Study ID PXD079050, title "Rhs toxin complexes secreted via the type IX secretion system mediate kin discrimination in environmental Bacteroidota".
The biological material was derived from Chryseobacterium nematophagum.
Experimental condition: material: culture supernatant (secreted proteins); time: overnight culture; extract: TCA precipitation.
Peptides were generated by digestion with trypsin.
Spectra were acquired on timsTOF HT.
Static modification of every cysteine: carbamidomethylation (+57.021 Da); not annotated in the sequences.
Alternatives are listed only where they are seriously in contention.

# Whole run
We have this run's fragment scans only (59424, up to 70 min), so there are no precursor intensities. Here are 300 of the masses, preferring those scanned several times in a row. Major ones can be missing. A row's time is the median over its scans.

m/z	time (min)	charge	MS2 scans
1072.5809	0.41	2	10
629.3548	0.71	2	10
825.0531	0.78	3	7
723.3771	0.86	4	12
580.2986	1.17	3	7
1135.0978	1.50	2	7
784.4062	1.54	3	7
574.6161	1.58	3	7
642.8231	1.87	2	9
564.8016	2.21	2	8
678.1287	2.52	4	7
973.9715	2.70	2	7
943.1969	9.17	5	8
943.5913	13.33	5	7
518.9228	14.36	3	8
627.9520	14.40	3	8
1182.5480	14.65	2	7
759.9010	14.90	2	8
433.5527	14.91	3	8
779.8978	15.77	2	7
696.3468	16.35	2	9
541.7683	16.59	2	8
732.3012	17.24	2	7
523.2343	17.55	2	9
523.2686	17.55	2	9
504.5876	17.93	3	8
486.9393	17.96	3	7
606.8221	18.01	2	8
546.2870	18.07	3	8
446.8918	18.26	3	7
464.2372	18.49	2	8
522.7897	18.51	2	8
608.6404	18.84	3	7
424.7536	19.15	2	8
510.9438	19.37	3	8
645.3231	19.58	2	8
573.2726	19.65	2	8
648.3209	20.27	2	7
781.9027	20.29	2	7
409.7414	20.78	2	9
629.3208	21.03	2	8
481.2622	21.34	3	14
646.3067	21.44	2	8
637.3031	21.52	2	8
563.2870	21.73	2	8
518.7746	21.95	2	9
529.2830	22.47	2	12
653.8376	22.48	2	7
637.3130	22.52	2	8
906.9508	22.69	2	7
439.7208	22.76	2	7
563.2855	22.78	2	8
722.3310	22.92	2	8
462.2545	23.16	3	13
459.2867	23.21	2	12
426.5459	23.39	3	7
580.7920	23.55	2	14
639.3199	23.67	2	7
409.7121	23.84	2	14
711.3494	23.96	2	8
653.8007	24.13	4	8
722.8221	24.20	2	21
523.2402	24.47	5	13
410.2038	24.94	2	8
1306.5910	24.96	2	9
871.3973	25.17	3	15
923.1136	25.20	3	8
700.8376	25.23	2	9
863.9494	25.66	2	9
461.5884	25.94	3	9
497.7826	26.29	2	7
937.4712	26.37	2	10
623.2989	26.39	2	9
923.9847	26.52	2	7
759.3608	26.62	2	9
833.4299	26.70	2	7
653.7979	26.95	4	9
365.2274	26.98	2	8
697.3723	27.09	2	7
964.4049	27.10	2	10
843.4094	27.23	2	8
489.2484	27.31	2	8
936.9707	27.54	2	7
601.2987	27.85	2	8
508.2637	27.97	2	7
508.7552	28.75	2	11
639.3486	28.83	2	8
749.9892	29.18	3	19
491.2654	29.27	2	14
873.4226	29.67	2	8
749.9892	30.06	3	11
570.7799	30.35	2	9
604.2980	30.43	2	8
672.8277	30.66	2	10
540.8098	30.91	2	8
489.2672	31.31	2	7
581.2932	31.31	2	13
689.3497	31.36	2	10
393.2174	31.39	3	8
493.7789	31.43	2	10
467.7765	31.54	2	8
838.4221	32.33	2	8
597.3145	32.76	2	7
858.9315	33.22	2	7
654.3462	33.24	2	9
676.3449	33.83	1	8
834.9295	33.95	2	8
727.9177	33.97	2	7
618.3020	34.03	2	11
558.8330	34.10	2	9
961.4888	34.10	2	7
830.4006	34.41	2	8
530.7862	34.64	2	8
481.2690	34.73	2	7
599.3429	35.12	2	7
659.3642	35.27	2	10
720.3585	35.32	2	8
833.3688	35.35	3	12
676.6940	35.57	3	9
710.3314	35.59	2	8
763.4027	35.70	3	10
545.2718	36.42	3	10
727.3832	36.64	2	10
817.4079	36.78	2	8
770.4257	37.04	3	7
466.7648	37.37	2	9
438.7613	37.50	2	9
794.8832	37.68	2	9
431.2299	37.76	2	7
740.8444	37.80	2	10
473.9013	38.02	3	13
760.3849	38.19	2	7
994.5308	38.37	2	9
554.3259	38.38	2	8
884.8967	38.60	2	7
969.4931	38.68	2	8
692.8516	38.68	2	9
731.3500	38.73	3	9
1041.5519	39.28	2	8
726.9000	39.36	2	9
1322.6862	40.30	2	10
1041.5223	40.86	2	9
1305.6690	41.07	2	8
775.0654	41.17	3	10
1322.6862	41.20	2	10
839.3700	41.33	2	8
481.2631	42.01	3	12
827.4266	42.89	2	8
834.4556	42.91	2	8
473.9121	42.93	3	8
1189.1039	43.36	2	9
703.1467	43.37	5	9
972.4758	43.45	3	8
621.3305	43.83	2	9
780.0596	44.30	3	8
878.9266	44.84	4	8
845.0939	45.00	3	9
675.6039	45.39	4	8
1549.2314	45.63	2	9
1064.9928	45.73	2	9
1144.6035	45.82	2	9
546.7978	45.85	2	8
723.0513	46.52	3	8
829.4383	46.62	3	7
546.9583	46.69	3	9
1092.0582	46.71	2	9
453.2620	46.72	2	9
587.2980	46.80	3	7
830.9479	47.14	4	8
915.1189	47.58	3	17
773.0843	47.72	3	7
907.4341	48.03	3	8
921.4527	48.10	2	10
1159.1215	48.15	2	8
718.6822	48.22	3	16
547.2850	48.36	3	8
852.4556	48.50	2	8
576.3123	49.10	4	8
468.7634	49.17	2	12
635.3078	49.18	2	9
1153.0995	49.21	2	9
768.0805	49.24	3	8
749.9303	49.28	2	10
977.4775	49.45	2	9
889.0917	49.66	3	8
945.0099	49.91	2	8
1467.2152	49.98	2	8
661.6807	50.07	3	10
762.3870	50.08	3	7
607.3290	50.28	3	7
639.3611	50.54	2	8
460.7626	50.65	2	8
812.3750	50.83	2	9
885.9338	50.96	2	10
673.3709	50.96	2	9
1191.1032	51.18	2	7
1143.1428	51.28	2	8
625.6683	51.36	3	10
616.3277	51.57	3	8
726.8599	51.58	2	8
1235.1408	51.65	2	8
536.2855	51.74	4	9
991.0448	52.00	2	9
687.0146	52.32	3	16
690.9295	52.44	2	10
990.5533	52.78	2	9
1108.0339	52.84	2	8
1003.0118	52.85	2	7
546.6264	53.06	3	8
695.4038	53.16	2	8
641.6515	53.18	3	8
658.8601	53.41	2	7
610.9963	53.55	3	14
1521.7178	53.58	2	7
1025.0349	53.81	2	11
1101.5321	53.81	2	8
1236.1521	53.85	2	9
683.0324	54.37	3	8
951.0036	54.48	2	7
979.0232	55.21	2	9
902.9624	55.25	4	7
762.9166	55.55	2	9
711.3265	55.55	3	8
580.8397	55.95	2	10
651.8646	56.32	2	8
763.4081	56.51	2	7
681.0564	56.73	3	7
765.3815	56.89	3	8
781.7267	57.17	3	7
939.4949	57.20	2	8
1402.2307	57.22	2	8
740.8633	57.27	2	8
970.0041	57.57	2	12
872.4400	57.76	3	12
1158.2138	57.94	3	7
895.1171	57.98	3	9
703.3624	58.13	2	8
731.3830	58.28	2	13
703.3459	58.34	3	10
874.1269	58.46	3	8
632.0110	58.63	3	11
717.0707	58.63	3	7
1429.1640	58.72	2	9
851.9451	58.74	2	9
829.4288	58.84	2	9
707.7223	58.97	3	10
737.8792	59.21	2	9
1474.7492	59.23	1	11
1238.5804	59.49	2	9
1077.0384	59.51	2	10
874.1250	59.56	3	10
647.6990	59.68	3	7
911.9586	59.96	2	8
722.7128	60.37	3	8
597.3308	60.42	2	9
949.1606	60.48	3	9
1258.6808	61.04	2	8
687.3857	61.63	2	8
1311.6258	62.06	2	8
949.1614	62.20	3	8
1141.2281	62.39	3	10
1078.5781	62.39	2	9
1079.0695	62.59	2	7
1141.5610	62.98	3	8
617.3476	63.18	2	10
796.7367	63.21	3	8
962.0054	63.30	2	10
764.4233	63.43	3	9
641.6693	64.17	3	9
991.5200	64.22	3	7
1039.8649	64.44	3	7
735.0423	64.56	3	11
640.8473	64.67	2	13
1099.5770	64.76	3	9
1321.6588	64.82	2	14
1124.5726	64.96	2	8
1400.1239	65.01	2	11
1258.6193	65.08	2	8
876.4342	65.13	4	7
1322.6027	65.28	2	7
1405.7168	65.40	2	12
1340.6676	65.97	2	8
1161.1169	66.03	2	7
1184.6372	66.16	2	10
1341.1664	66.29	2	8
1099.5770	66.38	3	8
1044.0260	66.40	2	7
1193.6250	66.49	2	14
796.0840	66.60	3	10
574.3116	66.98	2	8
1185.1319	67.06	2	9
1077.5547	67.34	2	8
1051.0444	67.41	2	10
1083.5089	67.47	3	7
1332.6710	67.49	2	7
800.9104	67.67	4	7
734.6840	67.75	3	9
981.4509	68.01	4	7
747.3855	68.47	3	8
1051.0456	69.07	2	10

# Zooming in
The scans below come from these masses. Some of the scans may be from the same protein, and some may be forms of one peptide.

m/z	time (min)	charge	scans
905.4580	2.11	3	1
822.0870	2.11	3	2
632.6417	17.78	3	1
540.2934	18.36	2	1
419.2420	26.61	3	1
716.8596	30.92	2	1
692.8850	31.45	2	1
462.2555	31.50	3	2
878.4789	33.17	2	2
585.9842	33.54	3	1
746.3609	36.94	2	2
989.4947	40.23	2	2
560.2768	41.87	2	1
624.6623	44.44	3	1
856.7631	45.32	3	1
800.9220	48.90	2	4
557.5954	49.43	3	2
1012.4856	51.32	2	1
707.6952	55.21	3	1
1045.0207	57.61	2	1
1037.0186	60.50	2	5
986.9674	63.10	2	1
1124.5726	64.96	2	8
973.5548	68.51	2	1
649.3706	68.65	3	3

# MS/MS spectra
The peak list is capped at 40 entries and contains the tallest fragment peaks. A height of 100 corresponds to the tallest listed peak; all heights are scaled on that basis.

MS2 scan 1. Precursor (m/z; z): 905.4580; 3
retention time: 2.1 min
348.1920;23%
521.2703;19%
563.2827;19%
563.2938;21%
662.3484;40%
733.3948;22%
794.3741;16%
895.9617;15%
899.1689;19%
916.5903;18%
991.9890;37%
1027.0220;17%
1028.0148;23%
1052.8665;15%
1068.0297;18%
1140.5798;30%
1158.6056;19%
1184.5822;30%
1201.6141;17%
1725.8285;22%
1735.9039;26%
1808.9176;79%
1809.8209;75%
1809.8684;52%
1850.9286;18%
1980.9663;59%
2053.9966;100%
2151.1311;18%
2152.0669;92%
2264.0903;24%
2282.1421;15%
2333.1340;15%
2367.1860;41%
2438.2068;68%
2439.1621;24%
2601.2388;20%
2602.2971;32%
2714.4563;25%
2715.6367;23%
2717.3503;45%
Ion assignments:
1735.9039,y16
1850.9286,y17 +D
1027.0220,y19 2+ +AM
2152.0669,y20 +V
1140.5798,y21 2+ +Q
2367.1860,y22 +S
2438.2068,y23 +A
2601.2388,y24 +Y
348.1920,b3 +LYA
563.2827,b5 +SQ
662.3484,b6 +V
733.3948,b7 +A
1068.0297,y20-NH3 2+
Possible sequences:
1. LYASQVAMDTTIEAVQIHGGYGYVK | 90%
Protein: Cyclohex-1-ene-1-carbonyl-CoA dehydrogenase (D1632_13455, A0A3M7LAQ8)

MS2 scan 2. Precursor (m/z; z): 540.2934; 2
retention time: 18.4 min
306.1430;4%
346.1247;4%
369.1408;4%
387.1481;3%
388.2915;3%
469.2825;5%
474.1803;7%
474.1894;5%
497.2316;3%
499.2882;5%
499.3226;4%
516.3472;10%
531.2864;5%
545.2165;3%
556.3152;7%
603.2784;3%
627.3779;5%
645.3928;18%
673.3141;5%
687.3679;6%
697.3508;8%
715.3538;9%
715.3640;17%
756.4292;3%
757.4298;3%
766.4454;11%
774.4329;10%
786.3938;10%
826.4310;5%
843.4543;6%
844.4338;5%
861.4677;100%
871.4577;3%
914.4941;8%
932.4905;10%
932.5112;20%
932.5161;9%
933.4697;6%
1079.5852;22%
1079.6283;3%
Ion assignments:
388.2915,y3 +KIK
516.3472,y4 +Q
645.3928,y5 +E
774.4329,y6 +E
861.4677,y7 +S
932.5112,y8 +A
306.1430,b3 +FAS
933.4697,b8
499.3226,y4-NH3
627.3779,y5-H2O
756.4292,y6-H2O
843.4543,y7-H2O
844.4338,y7-NH3
914.4941,y8-H2O
531.2864,precursor-H2O 2+
346.1247,internal-SEE
369.1408,internal-EEQ-H2O
387.1481,internal-EEQ
474.1803,internal-SEEQ
499.2882,internal-EQKI
Possible sequences:
1. FASEEQKIK | 99%
Protein: Cyclohex-1-ene-1-carbonyl-CoA dehydrogenase (D1632_13455, A0A3M7LAQ8)

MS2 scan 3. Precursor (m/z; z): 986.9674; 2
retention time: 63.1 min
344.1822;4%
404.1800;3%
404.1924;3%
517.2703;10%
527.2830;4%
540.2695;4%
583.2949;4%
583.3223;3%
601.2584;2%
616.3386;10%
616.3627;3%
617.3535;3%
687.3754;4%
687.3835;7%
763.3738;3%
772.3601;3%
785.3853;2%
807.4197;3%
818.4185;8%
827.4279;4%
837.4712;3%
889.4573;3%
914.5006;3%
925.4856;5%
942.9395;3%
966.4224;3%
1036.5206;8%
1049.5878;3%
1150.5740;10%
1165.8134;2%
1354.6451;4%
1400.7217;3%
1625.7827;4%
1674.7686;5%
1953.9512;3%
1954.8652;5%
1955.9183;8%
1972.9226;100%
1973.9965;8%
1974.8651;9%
Ion assignments:
404.1924,y4
517.2703,y5 +L
616.3386,y6 +V
687.3754,y7 +A
818.4185,y8 +M
889.4573,y9 +A
1036.5206,y10 +F
1150.5740,y11 +N
1354.6451,y13 +GF
601.2584,b6-H2O
1972.9226,precursor
Possible sequences:
1. IGEDGFGFNFAMAVLN[Deamidated]GGR | 95%
Protein: Cyclohex-1-ene-1-carbonyl-CoA dehydrogenase (D1632_13455, A0A3M7LAQ8)

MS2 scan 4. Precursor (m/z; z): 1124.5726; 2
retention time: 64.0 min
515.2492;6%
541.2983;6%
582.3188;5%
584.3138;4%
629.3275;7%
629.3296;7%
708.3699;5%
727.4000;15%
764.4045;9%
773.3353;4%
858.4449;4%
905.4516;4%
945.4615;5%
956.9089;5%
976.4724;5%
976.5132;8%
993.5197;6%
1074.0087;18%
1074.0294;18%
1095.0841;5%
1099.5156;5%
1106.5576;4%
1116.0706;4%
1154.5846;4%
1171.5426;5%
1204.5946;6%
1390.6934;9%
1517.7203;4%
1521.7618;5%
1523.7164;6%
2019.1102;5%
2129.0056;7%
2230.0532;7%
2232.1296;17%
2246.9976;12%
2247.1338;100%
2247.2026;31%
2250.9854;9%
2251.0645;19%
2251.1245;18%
Ion assignments:
976.5132,y9
1204.5946,y11 +NN
1390.6934,y13 +SV
1521.7618,y14 +M
727.4000,b8
858.4449,b9 +M
945.4615,b10 +S
1116.0706,precursor-NH3 2+
Possible sequences:
1. IDASAAVVMSVNNSLVCAGLEK | 60%
Protein: Cyclohex-1-ene-1-carbonyl-CoA dehydrogenase (D1632_13455, A0A3M7LAQ8), if the peptide is right

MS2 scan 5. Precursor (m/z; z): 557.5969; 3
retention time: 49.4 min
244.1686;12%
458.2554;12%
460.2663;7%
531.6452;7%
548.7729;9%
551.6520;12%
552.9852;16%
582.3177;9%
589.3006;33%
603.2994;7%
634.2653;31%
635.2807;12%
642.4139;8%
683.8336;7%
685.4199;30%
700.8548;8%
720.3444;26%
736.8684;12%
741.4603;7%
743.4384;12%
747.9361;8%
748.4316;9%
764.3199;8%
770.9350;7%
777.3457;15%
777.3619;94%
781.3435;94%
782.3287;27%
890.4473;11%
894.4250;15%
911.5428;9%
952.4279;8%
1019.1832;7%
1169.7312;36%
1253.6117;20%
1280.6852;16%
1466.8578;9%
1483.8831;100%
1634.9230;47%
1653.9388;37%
Ion assignments:
244.1686,y2 +PK
458.2554,y4 +VD
589.3006,y5 +M
720.3444,y6 +M
777.3619,y7 +G
890.4473,y8 +L
634.2653,b6
781.3435,b7 +F
894.4250,b8 +L
764.3199,b7-NH3
Possible sequences:
1. KMGEMGFLGMMVDPK | 99%
Protein: Cyclohex-1-ene-1-carbonyl-CoA dehydrogenase (D1632_13455, A0A3M7LAQ8)

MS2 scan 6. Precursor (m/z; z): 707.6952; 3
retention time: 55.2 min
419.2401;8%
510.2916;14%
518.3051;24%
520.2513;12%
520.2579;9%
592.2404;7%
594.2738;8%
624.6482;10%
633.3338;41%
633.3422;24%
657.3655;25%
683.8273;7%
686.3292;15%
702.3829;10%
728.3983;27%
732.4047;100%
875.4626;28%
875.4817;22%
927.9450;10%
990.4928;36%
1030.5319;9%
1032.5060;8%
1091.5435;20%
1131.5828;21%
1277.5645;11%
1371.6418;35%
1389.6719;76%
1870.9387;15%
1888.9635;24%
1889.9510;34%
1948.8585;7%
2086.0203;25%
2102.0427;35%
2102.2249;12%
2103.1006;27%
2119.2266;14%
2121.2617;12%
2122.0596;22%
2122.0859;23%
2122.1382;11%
Ion assignments: no ion series assigned
Possible sequences: no peptide assigned

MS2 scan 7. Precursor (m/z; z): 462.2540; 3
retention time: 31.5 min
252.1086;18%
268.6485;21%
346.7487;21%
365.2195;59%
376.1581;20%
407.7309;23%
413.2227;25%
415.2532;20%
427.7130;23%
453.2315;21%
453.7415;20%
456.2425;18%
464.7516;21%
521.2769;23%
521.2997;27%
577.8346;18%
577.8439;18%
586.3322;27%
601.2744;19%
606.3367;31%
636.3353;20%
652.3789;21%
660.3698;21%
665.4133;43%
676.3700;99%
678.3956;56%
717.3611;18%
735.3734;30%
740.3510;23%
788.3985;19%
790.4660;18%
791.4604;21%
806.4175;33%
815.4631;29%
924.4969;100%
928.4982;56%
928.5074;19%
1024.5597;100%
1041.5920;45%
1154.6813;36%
Ion assignments:
365.2195,y3 +AFK
407.7309,y7 2+
928.4982,y8 +N
464.7516,y8 2+
1041.5920,y9 +I
521.2997,y9 2+
1154.6813,y10 +I
577.8346,y10 2+
660.3698,y6-NH3
456.2425,y8-NH3 2+
1024.5597,y9-NH3
Possible sequences:
1. TEIINHQAIAFK | 90%
Protein: Cyclohex-1-ene-1-carbonyl-CoA dehydrogenase (D1632_13455, A0A3M7LAQ8)

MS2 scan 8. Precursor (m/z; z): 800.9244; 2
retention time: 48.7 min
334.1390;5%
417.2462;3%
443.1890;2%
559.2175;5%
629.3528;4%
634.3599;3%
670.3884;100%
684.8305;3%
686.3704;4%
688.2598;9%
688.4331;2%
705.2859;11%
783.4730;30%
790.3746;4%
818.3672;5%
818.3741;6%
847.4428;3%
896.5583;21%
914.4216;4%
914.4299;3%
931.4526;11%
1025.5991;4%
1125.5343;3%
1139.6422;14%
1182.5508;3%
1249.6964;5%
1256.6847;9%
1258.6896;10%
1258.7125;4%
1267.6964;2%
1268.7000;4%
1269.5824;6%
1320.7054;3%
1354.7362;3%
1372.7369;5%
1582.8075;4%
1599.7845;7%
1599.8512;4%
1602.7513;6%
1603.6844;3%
Ion assignments:
417.2462,y3 +IER
670.3884,y6 +PGV
783.4730,y7 +L
896.5583,y8 +L
1025.5991,y9 +E
1139.6422,y10 +N
1267.6964,y11 +Q
634.3599,y11 2+
334.1390,b3 +DFA
705.2859,b6 +QNE
818.3672,b7 +L
931.4526,b8 +L
1249.6964,y11-H2O
559.2175,b5-NH3
688.2598,b6-NH3
914.4216,b8-NH3
790.3746,a7
443.1890,internal-AQNE
Possible sequences:
1. DFAQNELLPGVIER | 99%
Protein: Cyclohex-1-ene-1-carbonyl-CoA dehydrogenase (D1632_13455, A0A3M7LAQ8)

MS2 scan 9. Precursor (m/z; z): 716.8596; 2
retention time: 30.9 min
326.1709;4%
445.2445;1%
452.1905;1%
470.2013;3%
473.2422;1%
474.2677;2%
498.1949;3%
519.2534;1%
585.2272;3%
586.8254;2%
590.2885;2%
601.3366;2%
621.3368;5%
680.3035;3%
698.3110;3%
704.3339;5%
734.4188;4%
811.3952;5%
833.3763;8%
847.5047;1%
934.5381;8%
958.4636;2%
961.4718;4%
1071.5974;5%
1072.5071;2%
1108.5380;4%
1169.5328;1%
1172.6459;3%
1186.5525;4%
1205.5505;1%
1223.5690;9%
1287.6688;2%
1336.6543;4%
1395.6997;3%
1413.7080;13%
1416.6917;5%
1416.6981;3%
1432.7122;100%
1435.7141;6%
Ion assignments:
474.2677,y4
621.3368,y5 +F
734.4188,y6 +I
847.5047,y7 +L
934.5381,y8 +S
1071.5974,y9 +H
1172.6459,y10 +T
586.8254,y10 2+
1287.6688,y11 +D
498.1949,b5
585.2272,b6 +S
698.3110,b7 +L
811.3952,b8 +I
958.4636,b9 +F
1072.5071,b10 +N
1186.5525,b11 +N
680.3035,b7-H2O
1169.5328,b11-NH3
470.2013,a5
Possible sequences:
1. GSDTHSLIFNNVK as its M+1 isotope | 90%
Protein: Cyclohex-1-ene-1-carbonyl-CoA dehydrogenase (D1632_13455, A0A3M7LAQ8)

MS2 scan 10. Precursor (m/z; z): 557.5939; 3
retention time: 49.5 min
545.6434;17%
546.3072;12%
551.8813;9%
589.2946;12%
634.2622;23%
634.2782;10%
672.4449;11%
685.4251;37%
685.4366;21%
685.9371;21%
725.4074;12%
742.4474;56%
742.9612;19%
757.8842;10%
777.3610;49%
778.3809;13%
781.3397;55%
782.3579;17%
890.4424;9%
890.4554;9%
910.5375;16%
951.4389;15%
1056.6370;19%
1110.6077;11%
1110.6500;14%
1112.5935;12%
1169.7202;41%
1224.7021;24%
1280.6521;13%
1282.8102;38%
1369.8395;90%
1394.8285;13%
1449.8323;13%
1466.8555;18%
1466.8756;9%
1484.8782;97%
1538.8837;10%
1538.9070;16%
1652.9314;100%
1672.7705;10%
The same precursor as scan 5 and at about the same time. Recurring here: that scan's b6, b7, y5, y7 and y8.
Ion assignments:
589.2946,y5
777.3610,y7 +GM
890.4424,y8 +L
634.2622,b6
781.3397,b7 +F
951.4389,b9 +LG
Possible sequences:
1. KMGEMGFLGMMVDPK | 90%
Protein: Cyclohex-1-ene-1-carbonyl-CoA dehydrogenase (D1632_13455, A0A3M7LAQ8)

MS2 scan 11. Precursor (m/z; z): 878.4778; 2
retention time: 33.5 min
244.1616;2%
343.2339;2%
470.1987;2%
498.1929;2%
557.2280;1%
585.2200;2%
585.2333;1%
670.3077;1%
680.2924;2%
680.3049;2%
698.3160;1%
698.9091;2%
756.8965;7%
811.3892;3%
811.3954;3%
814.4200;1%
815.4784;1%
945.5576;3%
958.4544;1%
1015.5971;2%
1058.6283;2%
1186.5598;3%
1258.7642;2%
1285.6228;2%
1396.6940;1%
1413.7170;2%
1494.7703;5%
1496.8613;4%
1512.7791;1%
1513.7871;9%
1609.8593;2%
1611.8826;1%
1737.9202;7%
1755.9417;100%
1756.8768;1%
Ion assignments:
244.1616,y2 +PK
343.2339,y3 +V
945.5576,y8
1058.6283,y9 +I
1258.7642,y11 +SL
1496.8613,y13 +TH
1611.8826,y14 +D
498.1929,b5
585.2200,b6 +S
698.3160,b7 +L
811.3954,b8 +I
958.4544,b9 +F
1186.5598,b11 +NN
1285.6228,b12 +V
1413.7170,b13 +K
1512.7791,b14 +V
756.8965,b14 2+
1609.8593,b15 +P
680.3049,b7-H2O
1396.6940,b13-NH3
1494.7703,b14-H2O
470.1987,a5
557.2280,a6
1755.9417,precursor
Possible sequences:
1. GSDTHSLIFNNVKVPK | 99%
Protein: Cyclohex-1-ene-1-carbonyl-CoA dehydrogenase (D1632_13455, A0A3M7LAQ8)

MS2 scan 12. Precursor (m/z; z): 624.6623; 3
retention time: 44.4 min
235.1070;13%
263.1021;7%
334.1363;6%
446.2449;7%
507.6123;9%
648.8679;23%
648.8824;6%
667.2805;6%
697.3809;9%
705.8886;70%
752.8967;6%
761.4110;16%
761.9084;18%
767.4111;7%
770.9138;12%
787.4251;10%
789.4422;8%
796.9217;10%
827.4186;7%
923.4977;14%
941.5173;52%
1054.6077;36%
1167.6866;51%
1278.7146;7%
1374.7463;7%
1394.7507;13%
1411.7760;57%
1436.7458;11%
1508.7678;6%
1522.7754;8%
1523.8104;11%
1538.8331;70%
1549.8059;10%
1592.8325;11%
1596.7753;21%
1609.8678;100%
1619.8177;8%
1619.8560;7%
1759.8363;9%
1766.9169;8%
Against scan 8, the neutral mass is about 271.13 Da heavier. The peaks in common include scan 8's b3. Shifted by that mass: scan 8's y6 to 941.5173 (y8 here), y7 to 1054.6077 (y9 here), y8 to 1167.6866 (y10 here), y11 to 1538.8331 (y13 here).
Ion assignments:
446.2449,y3 +RDR
941.5173,y8
1054.6077,y9 +L
1167.6866,y10 +L
648.8679,y11 2+ +E
705.8886,y12 2+ +N
1538.8331,y13 +Q
1609.8678,y14 +A
263.1021,b2 +DF
334.1363,b3 +A
923.4977,y8-H2O
1278.7146,y11-H2O
697.3809,y12-NH3 2+
761.4110,y13-NH3 2+
1592.8325,y14-NH3
796.9217,y14-NH3 2+
235.1070,a2
761.9084,y13-NH3 2+ M+1
Possible sequences:
1. DFAQNELLPGVIERDR | 99%
Protein: Cyclohex-1-ene-1-carbonyl-CoA dehydrogenase (D1632_13455, A0A3M7LAQ8)

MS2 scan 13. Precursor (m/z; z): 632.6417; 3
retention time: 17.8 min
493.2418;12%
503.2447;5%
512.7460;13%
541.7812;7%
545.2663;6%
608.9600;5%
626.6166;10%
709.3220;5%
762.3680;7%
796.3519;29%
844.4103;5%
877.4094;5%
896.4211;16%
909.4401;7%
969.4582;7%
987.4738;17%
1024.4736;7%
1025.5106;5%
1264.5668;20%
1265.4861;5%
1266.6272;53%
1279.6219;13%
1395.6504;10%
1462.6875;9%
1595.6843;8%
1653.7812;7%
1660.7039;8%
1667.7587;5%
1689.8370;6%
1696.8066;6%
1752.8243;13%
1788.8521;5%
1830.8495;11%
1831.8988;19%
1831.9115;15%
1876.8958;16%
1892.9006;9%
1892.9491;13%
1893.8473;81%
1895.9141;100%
Ion assignments:
493.2418,y5
709.3220,y7 +ES
796.3519,y8 +S
909.4401,y9 +I
1024.4736,y10 +D
1395.6504,y14
762.3680,y15 2+ +K
877.4094,y17 2+ +TE
608.9600,y18 3+ +A
987.4738,b10
1689.8370,y17-CH4SO
969.4582,b10-H2O
541.7812,b11-H2O 2+
1895.9141,precursor
Possible sequences:
1. AATEKDAGKDISESGAM[Oxidation]AK | 90%
Protein: Cyclohex-1-ene-1-carbonyl-CoA dehydrogenase (D1632_13455, A0A3M7LAQ8)

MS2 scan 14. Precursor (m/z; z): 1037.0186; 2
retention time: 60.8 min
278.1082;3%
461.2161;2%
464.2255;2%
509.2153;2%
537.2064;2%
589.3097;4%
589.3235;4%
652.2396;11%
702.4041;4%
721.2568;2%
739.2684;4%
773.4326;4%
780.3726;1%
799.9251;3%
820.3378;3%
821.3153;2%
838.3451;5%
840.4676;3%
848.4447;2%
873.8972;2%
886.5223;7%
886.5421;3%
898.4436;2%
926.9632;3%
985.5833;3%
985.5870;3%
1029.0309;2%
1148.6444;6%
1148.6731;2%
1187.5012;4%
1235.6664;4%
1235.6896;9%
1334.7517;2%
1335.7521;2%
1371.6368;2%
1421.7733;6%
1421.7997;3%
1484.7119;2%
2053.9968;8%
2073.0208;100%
Ion assignments:
589.3235,y5
702.4041,y6 +I
773.4326,y7 +A
886.5223,y8 +L
985.5870,y9 +V
1148.6444,y10 +Y
1235.6896,y11 +S
1334.7517,y12 +V
1421.7997,y13 +S
898.4436,y17 2+
926.9632,y18 2+ +G
278.1082,b3 +YGG
537.2064,b6 +AGM
652.2396,b7 +D
739.2684,b8 +S
838.3451,b9 +V
1187.5012,b12 +SYV
1371.6368,b14 +LA
1484.7119,b15 +I
721.2568,b8-H2O
820.3378,b9-H2O
509.2153,a6
2073.0208,precursor
1335.7521,y12 M+1
Possible sequences:
1. YGGAGMDSVSYVLAIEEIAK | 99%
Protein: Cyclohex-1-ene-1-carbonyl-CoA dehydrogenase (D1632_13455, A0A3M7LAQ8)

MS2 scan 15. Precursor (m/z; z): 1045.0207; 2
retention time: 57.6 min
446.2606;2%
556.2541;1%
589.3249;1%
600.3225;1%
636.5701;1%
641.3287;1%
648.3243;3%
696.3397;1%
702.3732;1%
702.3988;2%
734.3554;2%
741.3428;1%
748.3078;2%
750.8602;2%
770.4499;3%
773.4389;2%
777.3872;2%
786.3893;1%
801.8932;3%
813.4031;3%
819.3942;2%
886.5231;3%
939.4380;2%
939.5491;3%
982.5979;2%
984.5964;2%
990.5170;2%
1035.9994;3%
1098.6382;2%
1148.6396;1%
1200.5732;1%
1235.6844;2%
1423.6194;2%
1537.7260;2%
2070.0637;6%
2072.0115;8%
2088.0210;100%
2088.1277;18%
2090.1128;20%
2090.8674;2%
Against scan 14, this peptide measures about 16.00 Da heavier. Shared peaks include that scan's y5, y6, y7, y8, y10 and y11.
Ion assignments:
589.3249,y5
702.3988,y6 +I
773.4389,y7 +A
886.5231,y8 +L
1148.6396,y10 +YV
1235.6844,y11 +S
1035.9994,precursor-H2O 2+
Possible sequences:
1. YGGAGM[Oxidation]DSVSYVLAIEEIAK | 90%
Protein: Cyclohex-1-ene-1-carbonyl-CoA dehydrogenase (D1632_13455, A0A3M7LAQ8)

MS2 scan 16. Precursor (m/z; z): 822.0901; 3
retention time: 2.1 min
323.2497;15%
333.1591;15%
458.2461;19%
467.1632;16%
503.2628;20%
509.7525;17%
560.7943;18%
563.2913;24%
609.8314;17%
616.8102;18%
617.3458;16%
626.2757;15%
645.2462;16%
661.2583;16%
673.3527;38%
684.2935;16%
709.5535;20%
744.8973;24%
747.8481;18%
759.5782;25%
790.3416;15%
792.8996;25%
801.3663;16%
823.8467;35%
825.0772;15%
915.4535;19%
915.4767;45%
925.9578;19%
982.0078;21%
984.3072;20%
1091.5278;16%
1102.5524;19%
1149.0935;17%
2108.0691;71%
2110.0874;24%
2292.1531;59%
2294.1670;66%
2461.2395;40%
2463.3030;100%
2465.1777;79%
Ion assignments: no ion series assigned
Possible sequences: unknown

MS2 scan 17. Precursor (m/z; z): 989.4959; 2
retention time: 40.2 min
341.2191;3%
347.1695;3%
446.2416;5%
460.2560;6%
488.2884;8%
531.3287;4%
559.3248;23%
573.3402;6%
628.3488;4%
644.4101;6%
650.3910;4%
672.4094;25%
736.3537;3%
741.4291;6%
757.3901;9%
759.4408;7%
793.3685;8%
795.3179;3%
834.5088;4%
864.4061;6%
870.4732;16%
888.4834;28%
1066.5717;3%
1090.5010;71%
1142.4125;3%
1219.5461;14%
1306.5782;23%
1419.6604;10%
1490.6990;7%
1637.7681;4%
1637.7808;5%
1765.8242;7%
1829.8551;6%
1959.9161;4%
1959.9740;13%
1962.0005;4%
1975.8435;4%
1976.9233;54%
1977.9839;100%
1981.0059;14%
Ion assignments:
736.3537,y7
793.3685,y8 +G
864.4061,y9 +A
1090.5010,y11 +PE
1219.5461,y12 +E
1306.5782,y13 +S
1419.6604,y14 +L
1490.6990,y15 +A
1637.7681,y16 +F
1765.8242,y18 +GA
341.2191,b4
488.2884,b5 +F
559.3248,b6 +A
672.4094,b7 +L
759.4408,b8 +S
888.4834,b9 +E
741.4291,b8-H2O
870.4732,b9-H2O
531.3287,a6
644.4101,a7
1977.9839,precursor
347.1695,internal-GAFA
Possible sequences:
1. VIGAFALSEPEAGSDATSQK | 99%
Protein: Cyclohex-1-ene-1-carbonyl-CoA dehydrogenase (D1632_13455, A0A3M7LAQ8)

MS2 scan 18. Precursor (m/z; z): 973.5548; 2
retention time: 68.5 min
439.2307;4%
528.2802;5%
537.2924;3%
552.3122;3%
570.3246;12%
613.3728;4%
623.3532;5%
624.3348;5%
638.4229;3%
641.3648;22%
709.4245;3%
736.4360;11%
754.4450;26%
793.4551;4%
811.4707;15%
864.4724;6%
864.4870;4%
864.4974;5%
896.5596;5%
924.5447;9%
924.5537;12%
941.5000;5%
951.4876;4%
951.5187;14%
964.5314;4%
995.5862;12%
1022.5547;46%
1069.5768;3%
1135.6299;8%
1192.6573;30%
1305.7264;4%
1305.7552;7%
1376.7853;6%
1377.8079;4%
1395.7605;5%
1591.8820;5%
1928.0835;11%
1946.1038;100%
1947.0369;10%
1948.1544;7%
Ion assignments:
736.4360,y6
864.4870,y8 +GA
951.5187,y9 +S
1022.5547,y10 +A
1135.6299,y11 +I
1192.6573,y12 +G
1305.7552,y13 +L
1376.7853,y14 +A
1591.8820,y16 +SQ
570.3246,b6
641.3648,b7 +A
754.4450,b8 +L
811.4707,b9 +G
924.5537,b10 +I
995.5862,b11 +A
552.3122,b6-H2O
623.3532,b7-H2O
624.3348,b7-NH3
793.4551,b9-H2O
613.3728,a7
896.5596,a10
964.5314,precursor-H2O 2+
1946.1038,precursor
Possible sequences:
1. IGIASQALGIASGAYELALK | 90%
Protein: Cyclohex-1-ene-1-carbonyl-CoA dehydrogenase (D1632_13455, A0A3M7LAQ8)

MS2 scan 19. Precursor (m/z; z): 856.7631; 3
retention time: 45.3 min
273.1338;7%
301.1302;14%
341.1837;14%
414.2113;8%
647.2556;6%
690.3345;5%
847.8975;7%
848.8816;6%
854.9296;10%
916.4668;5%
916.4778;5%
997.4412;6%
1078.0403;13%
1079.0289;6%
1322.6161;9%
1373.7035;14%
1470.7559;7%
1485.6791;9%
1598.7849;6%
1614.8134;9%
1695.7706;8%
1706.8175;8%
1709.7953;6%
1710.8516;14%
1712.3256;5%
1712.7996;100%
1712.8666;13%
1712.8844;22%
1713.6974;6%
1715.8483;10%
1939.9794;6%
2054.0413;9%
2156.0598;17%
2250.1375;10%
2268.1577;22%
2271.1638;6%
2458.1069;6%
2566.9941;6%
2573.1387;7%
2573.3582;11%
Ion assignments:
916.4778,y8
1939.9794,y18
2054.0413,y19 +N
1078.0403,y20 2+ +T
2268.1577,y21 +I
301.1302,b2 +NW
414.2113,b3 +I
2250.1375,y21-H2O
1706.8175,b16-NH3
273.1338,a2
Possible sequences:
1. NWITNGGNASYYVVIAQTDPEKK | 60%
Protein: Cyclohex-1-ene-1-carbonyl-CoA dehydrogenase (D1632_13455, A0A3M7LAQ8), if the peptide is right

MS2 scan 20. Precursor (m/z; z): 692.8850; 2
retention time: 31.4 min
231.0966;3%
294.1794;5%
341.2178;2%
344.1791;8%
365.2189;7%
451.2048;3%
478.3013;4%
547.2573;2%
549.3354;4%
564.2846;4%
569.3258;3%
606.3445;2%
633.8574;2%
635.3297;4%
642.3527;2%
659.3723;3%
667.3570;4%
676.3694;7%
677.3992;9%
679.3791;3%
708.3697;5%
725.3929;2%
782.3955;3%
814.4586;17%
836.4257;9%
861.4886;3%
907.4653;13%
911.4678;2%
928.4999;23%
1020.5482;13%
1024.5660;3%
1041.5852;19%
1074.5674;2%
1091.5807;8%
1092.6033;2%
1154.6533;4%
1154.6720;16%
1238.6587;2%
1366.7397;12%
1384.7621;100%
Same neutral mass as scan 7, at another charge and at about the same time. Recurring here: scan 7's y3, y8, y9 and y10.
Ion assignments:
294.1794,y2 +FK
365.2189,y3 +A
478.3013,y4 +I
549.3354,y5 +A
677.3992,y6 +Q
814.4586,y7 +H
928.4999,y8 +N
1041.5852,y9 +I
1154.6720,y10 +I
642.3527,y11 2+ +E
231.0966,b2 +TE
344.1791,b3 +I
708.3697,b6 +INH
836.4257,b7 +Q
907.4653,b8 +A
1020.5482,b9 +I
1091.5807,b10 +A
1238.6587,b11 +F
911.4678,y8-NH3
1024.5660,y9-NH3
569.3258,y10-NH3 2+
633.8574,y11-NH3 2+
1074.5674,b10-NH3
1384.7621,precursor
341.2178,internal-IIN
451.2048,internal-NHQA
Possible sequences:
1. TEIINHQAIAFK | 99%
Protein: Cyclohex-1-ene-1-carbonyl-CoA dehydrogenase (D1632_13455, A0A3M7LAQ8)

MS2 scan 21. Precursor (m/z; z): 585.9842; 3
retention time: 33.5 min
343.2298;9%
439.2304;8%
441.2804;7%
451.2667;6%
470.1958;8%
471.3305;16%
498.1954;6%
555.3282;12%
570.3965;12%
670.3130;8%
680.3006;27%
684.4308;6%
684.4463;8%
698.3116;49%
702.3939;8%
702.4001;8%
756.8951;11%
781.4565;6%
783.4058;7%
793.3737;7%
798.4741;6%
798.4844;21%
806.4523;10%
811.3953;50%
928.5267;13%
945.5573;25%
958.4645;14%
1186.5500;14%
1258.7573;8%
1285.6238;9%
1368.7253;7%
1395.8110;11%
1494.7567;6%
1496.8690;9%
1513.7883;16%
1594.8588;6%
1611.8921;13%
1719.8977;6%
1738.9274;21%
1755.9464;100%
The same neutral mass as scan 11, in a different charge state and at about the same time. The peaks in common include that scan's b11, b12, b14 2+, y3, y8, y11, y13 and y14.
Ion assignments:
343.2298,y3 +VPK
471.3305,y4 +K
570.3965,y5 +V
684.4463,y6 +N
798.4844,y7 +N
945.5573,y8 +F
1258.7573,y11 +SLI
1395.8110,y12 +H
1496.8690,y13 +T
1611.8921,y14 +D
806.4523,y14 2+
498.1954,b5
698.3116,b7 +SL
811.3953,b8 +I
958.4645,b9 +F
1186.5500,b11 +NN
1285.6238,b12 +V
756.8951,b14 2+ +KV
781.4565,y7-NH3
928.5267,y8-NH3
1594.8588,y14-NH3
680.3006,b7-H2O
1494.7567,b14-H2O
670.3130,a7
783.4058,a8
1755.9464,precursor
439.2304,internal-THSL
441.2804,internal-NVKV
451.2667,internal-HSLI
Possible sequences:
1. GSDTHSLIFNNVKVPK | 99%
Protein: Cyclohex-1-ene-1-carbonyl-CoA dehydrogenase (D1632_13455, A0A3M7LAQ8)

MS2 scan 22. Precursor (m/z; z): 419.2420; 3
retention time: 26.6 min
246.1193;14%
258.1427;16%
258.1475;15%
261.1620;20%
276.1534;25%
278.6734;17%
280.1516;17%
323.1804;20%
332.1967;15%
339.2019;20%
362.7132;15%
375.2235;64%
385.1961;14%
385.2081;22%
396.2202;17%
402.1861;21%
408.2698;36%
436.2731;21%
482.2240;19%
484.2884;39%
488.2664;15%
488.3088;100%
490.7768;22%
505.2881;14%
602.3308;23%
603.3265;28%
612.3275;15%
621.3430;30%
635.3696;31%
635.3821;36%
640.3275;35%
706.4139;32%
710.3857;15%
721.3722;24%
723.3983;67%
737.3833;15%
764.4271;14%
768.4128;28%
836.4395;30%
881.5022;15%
Ion assignments:
276.1534,y2 +EK
375.2235,y3 +V
488.3088,y4 +I
635.3821,y5 +F
706.4139,y6 +A
323.1804,b3 +HKG
436.2731,b4 +I
621.3430,b6 +NA
768.4128,b7 +F
881.5022,b8 +I
258.1427,y2-H2O
603.3265,b6-H2O
408.2698,a4
332.1967,internal-AFI
Possible sequences:
1. HKGINAFIVEK | 99%
Protein: Cyclohex-1-ene-1-carbonyl-CoA dehydrogenase (D1632_13455, A0A3M7LAQ8)

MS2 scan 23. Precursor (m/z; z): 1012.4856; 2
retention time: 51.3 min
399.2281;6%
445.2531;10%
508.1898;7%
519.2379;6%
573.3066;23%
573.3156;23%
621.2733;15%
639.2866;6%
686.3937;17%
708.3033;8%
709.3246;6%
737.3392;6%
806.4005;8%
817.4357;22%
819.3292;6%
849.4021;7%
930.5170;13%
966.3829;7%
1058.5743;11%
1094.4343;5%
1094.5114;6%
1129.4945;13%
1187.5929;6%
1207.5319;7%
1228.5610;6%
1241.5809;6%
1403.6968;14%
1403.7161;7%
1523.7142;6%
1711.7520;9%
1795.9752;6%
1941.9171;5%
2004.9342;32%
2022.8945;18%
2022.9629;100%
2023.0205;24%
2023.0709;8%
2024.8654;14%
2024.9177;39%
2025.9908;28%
Ion assignments:
445.2531,y4
573.3066,y5 +Q
686.3937,y6 +I
817.4357,y7 +M
930.5170,y8 +L
1058.5743,y9 +Q
1403.6968,y12 +SEE
508.1898,b4
621.2733,b5 +L
708.3033,b6 +S
966.3829,b8 +EE
1094.4343,b9 +Q
1207.5319,b10 +L
819.3292,b7-H2O
Possible sequences:
1. MDFNLSEEQLMIQQAAR | 99%
Protein: Cyclohex-1-ene-1-carbonyl-CoA dehydrogenase (D1632_13455, A0A3M7LAQ8)

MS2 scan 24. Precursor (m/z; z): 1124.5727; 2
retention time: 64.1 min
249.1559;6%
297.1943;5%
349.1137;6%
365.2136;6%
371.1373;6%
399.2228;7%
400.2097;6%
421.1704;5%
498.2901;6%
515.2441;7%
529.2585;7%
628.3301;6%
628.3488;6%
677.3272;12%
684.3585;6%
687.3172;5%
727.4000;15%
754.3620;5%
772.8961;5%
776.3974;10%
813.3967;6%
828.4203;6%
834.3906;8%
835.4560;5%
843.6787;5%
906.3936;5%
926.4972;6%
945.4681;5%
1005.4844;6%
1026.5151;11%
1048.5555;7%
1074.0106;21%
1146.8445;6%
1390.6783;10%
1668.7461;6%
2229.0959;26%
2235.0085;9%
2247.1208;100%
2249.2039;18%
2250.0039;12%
Ion assignments:
677.3272,y6
776.3974,y7 +V
1390.6783,y13
529.2585,b6
628.3301,b7 +V
727.4000,b8 +V
945.4681,b10 +MS
1026.5151,b11-H2O
Possible sequences:
1. IDASAAVVMSVNNSLVCAGLEK | 90%
Protein: Cyclohex-1-ene-1-carbonyl-CoA dehydrogenase (D1632_13455, A0A3M7LAQ8)

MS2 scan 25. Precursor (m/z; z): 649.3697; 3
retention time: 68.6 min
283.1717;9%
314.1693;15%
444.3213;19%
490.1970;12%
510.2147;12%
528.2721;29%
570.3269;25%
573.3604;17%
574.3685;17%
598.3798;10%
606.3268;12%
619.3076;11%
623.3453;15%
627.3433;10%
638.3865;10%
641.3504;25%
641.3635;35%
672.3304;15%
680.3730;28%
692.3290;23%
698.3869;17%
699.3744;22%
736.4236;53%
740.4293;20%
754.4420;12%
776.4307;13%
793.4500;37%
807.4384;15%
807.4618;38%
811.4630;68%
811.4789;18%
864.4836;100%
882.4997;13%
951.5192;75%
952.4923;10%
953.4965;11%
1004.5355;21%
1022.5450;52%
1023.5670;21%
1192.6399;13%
The same neutral mass as scan 18, at another charge and at about the same time. The peaks in common include scan 18's b7, b8, b9, y6, y8, y9, y10 and y12.
Ion assignments:
444.3213,y4
573.3604,y5 +E
736.4236,y6 +Y
807.4618,y7 +A
864.4836,y8 +G
951.5192,y9 +S
1022.5450,y10 +A
1192.6399,y12 +GI
570.3269,b6
641.3635,b7 +A
754.4420,b8 +L
811.4630,b9 +G
1004.5355,y10-H2O
680.3730,y14-NH3 2+
623.3453,b7-H2O
793.4500,b9-H2O
314.1693,internal-ELA
Possible sequences:
1. IGIASQALGIASGAYELALK | 99%
Protein: Cyclohex-1-ene-1-carbonyl-CoA dehydrogenase (D1632_13455, A0A3M7LAQ8)

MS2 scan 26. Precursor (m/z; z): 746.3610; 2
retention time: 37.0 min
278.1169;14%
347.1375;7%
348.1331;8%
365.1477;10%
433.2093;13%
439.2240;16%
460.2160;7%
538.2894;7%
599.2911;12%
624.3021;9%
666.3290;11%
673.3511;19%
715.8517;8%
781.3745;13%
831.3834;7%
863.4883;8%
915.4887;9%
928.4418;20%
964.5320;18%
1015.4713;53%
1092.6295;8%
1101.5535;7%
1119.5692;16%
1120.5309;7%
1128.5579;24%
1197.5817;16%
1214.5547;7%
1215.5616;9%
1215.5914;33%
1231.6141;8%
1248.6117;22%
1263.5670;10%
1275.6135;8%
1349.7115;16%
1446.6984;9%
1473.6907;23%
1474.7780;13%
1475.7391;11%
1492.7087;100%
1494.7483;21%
Ion assignments:
673.3511,y6
915.4887,y8 +EI
1119.5692,y10 +GF
1248.6117,y11 +E
Possible sequences:
1. GWEGFEIGPKEDK | 90%
Protein: Cyclohex-1-ene-1-carbonyl-CoA dehydrogenase (D1632_13455, A0A3M7LAQ8)
Probably co-isolated: YNSLSFNEVYEK/2 at m/z 746.85, with b3 365.1477, y4 538.2894, y6 781.3745, y7 928.4418, y8 1015.4713, y9 1128.5579, y10 1215.5914

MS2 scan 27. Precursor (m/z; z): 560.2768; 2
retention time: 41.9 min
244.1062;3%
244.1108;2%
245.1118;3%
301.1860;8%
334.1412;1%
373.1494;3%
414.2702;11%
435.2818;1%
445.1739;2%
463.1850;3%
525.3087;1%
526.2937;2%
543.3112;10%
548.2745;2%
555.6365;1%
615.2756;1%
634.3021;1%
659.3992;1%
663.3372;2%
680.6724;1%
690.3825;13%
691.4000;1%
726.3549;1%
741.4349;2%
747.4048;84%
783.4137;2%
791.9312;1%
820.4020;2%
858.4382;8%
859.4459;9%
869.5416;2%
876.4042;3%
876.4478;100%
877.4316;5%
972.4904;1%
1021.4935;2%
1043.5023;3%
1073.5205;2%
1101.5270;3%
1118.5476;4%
Relative to scan 26, this peptide measures about 372.17 Da lighter. Shifted by that mass: that scan's y6 to 301.1860 (y3 here), y8 to 543.3112 (y5 here), y10 to 747.4048 (y7 here), y11 to 876.4478 (y8 here).
Ion assignments:
301.1860,y3 +GPK
414.2702,y4 +I
543.3112,y5 +E
690.3825,y6 +F
747.4048,y7 +G
876.4478,y8 +E
244.1062,b2 +GW
373.1494,b3 +E
525.3087,y5-H2O
526.2937,y5-NH3
858.4382,y8-H2O
334.1412,internal-EGF
463.1850,internal-EGFE
859.4459,y8-H2O M+1
Possible sequences:
1. GWEGFEIGPK | 99%
Protein: Cyclohex-1-ene-1-carbonyl-CoA dehydrogenase (D1632_13455, A0A3M7LAQ8)

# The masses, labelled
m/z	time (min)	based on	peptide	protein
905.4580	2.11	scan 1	LYASQVAMDTTIEAVQIHGGYGYVK	Cyclohex-1-ene-1-carbonyl-CoA dehydrogenase (A0A3M7LAQ8)
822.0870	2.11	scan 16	unassigned	-
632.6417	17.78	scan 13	AATEKDAGKDISESGAM[Oxidation]AK	Cyclohex-1-ene-1-carbonyl-CoA dehydrogenase (A0A3M7LAQ8)
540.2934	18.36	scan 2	FASEEQKIK	Cyclohex-1-ene-1-carbonyl-CoA dehydrogenase (A0A3M7LAQ8)
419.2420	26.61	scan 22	HKGINAFIVEK	Cyclohex-1-ene-1-carbonyl-CoA dehydrogenase (A0A3M7LAQ8)
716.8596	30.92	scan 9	GSDTHSLIFNNVK as its M+1 isotope	Cyclohex-1-ene-1-carbonyl-CoA dehydrogenase (A0A3M7LAQ8)
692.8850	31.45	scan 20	TEIINHQAIAFK	Cyclohex-1-ene-1-carbonyl-CoA dehydrogenase (A0A3M7LAQ8)
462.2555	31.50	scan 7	TEIINHQAIAFK	Cyclohex-1-ene-1-carbonyl-CoA dehydrogenase (A0A3M7LAQ8)
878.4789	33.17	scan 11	GSDTHSLIFNNVKVPK	Cyclohex-1-ene-1-carbonyl-CoA dehydrogenase (A0A3M7LAQ8)
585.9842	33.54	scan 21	GSDTHSLIFNNVKVPK	Cyclohex-1-ene-1-carbonyl-CoA dehydrogenase (A0A3M7LAQ8)
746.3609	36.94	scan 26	GWEGFEIGPKEDK	Cyclohex-1-ene-1-carbonyl-CoA dehydrogenase (A0A3M7LAQ8)
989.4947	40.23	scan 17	VIGAFALSEPEAGSDATSQK	Cyclohex-1-ene-1-carbonyl-CoA dehydrogenase (A0A3M7LAQ8)
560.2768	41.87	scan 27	GWEGFEIGPK	Cyclohex-1-ene-1-carbonyl-CoA dehydrogenase (A0A3M7LAQ8)
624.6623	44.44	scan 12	DFAQNELLPGVIERDR	Cyclohex-1-ene-1-carbonyl-CoA dehydrogenase (A0A3M7LAQ8)
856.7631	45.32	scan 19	NWITNGGNASYYVVIAQTDPEKK (uncertain)	Cyclohex-1-ene-1-carbonyl-CoA dehydrogenase (A0A3M7LAQ8), if the peptide is right
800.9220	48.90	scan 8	DFAQNELLPGVIER	Cyclohex-1-ene-1-carbonyl-CoA dehydrogenase (A0A3M7LAQ8)
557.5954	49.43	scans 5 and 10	KMGEMGFLGMMVDPK	Cyclohex-1-ene-1-carbonyl-CoA dehydrogenase (A0A3M7LAQ8)
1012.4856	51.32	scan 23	MDFNLSEEQLMIQQAAR	Cyclohex-1-ene-1-carbonyl-CoA dehydrogenase (A0A3M7LAQ8)
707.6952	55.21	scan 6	unassigned	-
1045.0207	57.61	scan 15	YGGAGM[Oxidation]DSVSYVLAIEEIAK	Cyclohex-1-ene-1-carbonyl-CoA dehydrogenase (A0A3M7LAQ8)
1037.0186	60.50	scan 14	YGGAGMDSVSYVLAIEEIAK	Cyclohex-1-ene-1-carbonyl-CoA dehydrogenase (A0A3M7LAQ8)
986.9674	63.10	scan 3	IGEDGFGFNFAMAVLN[Deamidated]GGR	Cyclohex-1-ene-1-carbonyl-CoA dehydrogenase (A0A3M7LAQ8)
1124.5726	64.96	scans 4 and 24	IDASAAVVMSVNNSLVCAGLEK	Cyclohex-1-ene-1-carbonyl-CoA dehydrogenase (A0A3M7LAQ8)
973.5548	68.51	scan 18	IGIASQALGIASGAYELALK	Cyclohex-1-ene-1-carbonyl-CoA dehydrogenase (A0A3M7LAQ8)
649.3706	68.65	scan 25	IGIASQALGIASGAYELALK	Cyclohex-1-ene-1-carbonyl-CoA dehydrogenase (A0A3M7LAQ8)

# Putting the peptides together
- Scans 1, 2, 3, 5, 7, 8, 9, 10, 11, 12, 13, 14, 15, 17, 18, 20, 21, 22, 23, 24, 25, 26 and 27: 18 peptides of Cyclohex-1-ene-1-carbonyl-CoA dehydrogenase (D1632_13455, A0A3M7LAQ8). These scans cover residues 1-33, 44-109, 119-138, 178-201, 206-221, 225-263, 273-284 and 302-345 of its 379 residues. Scans 4 and 19 may belong here too.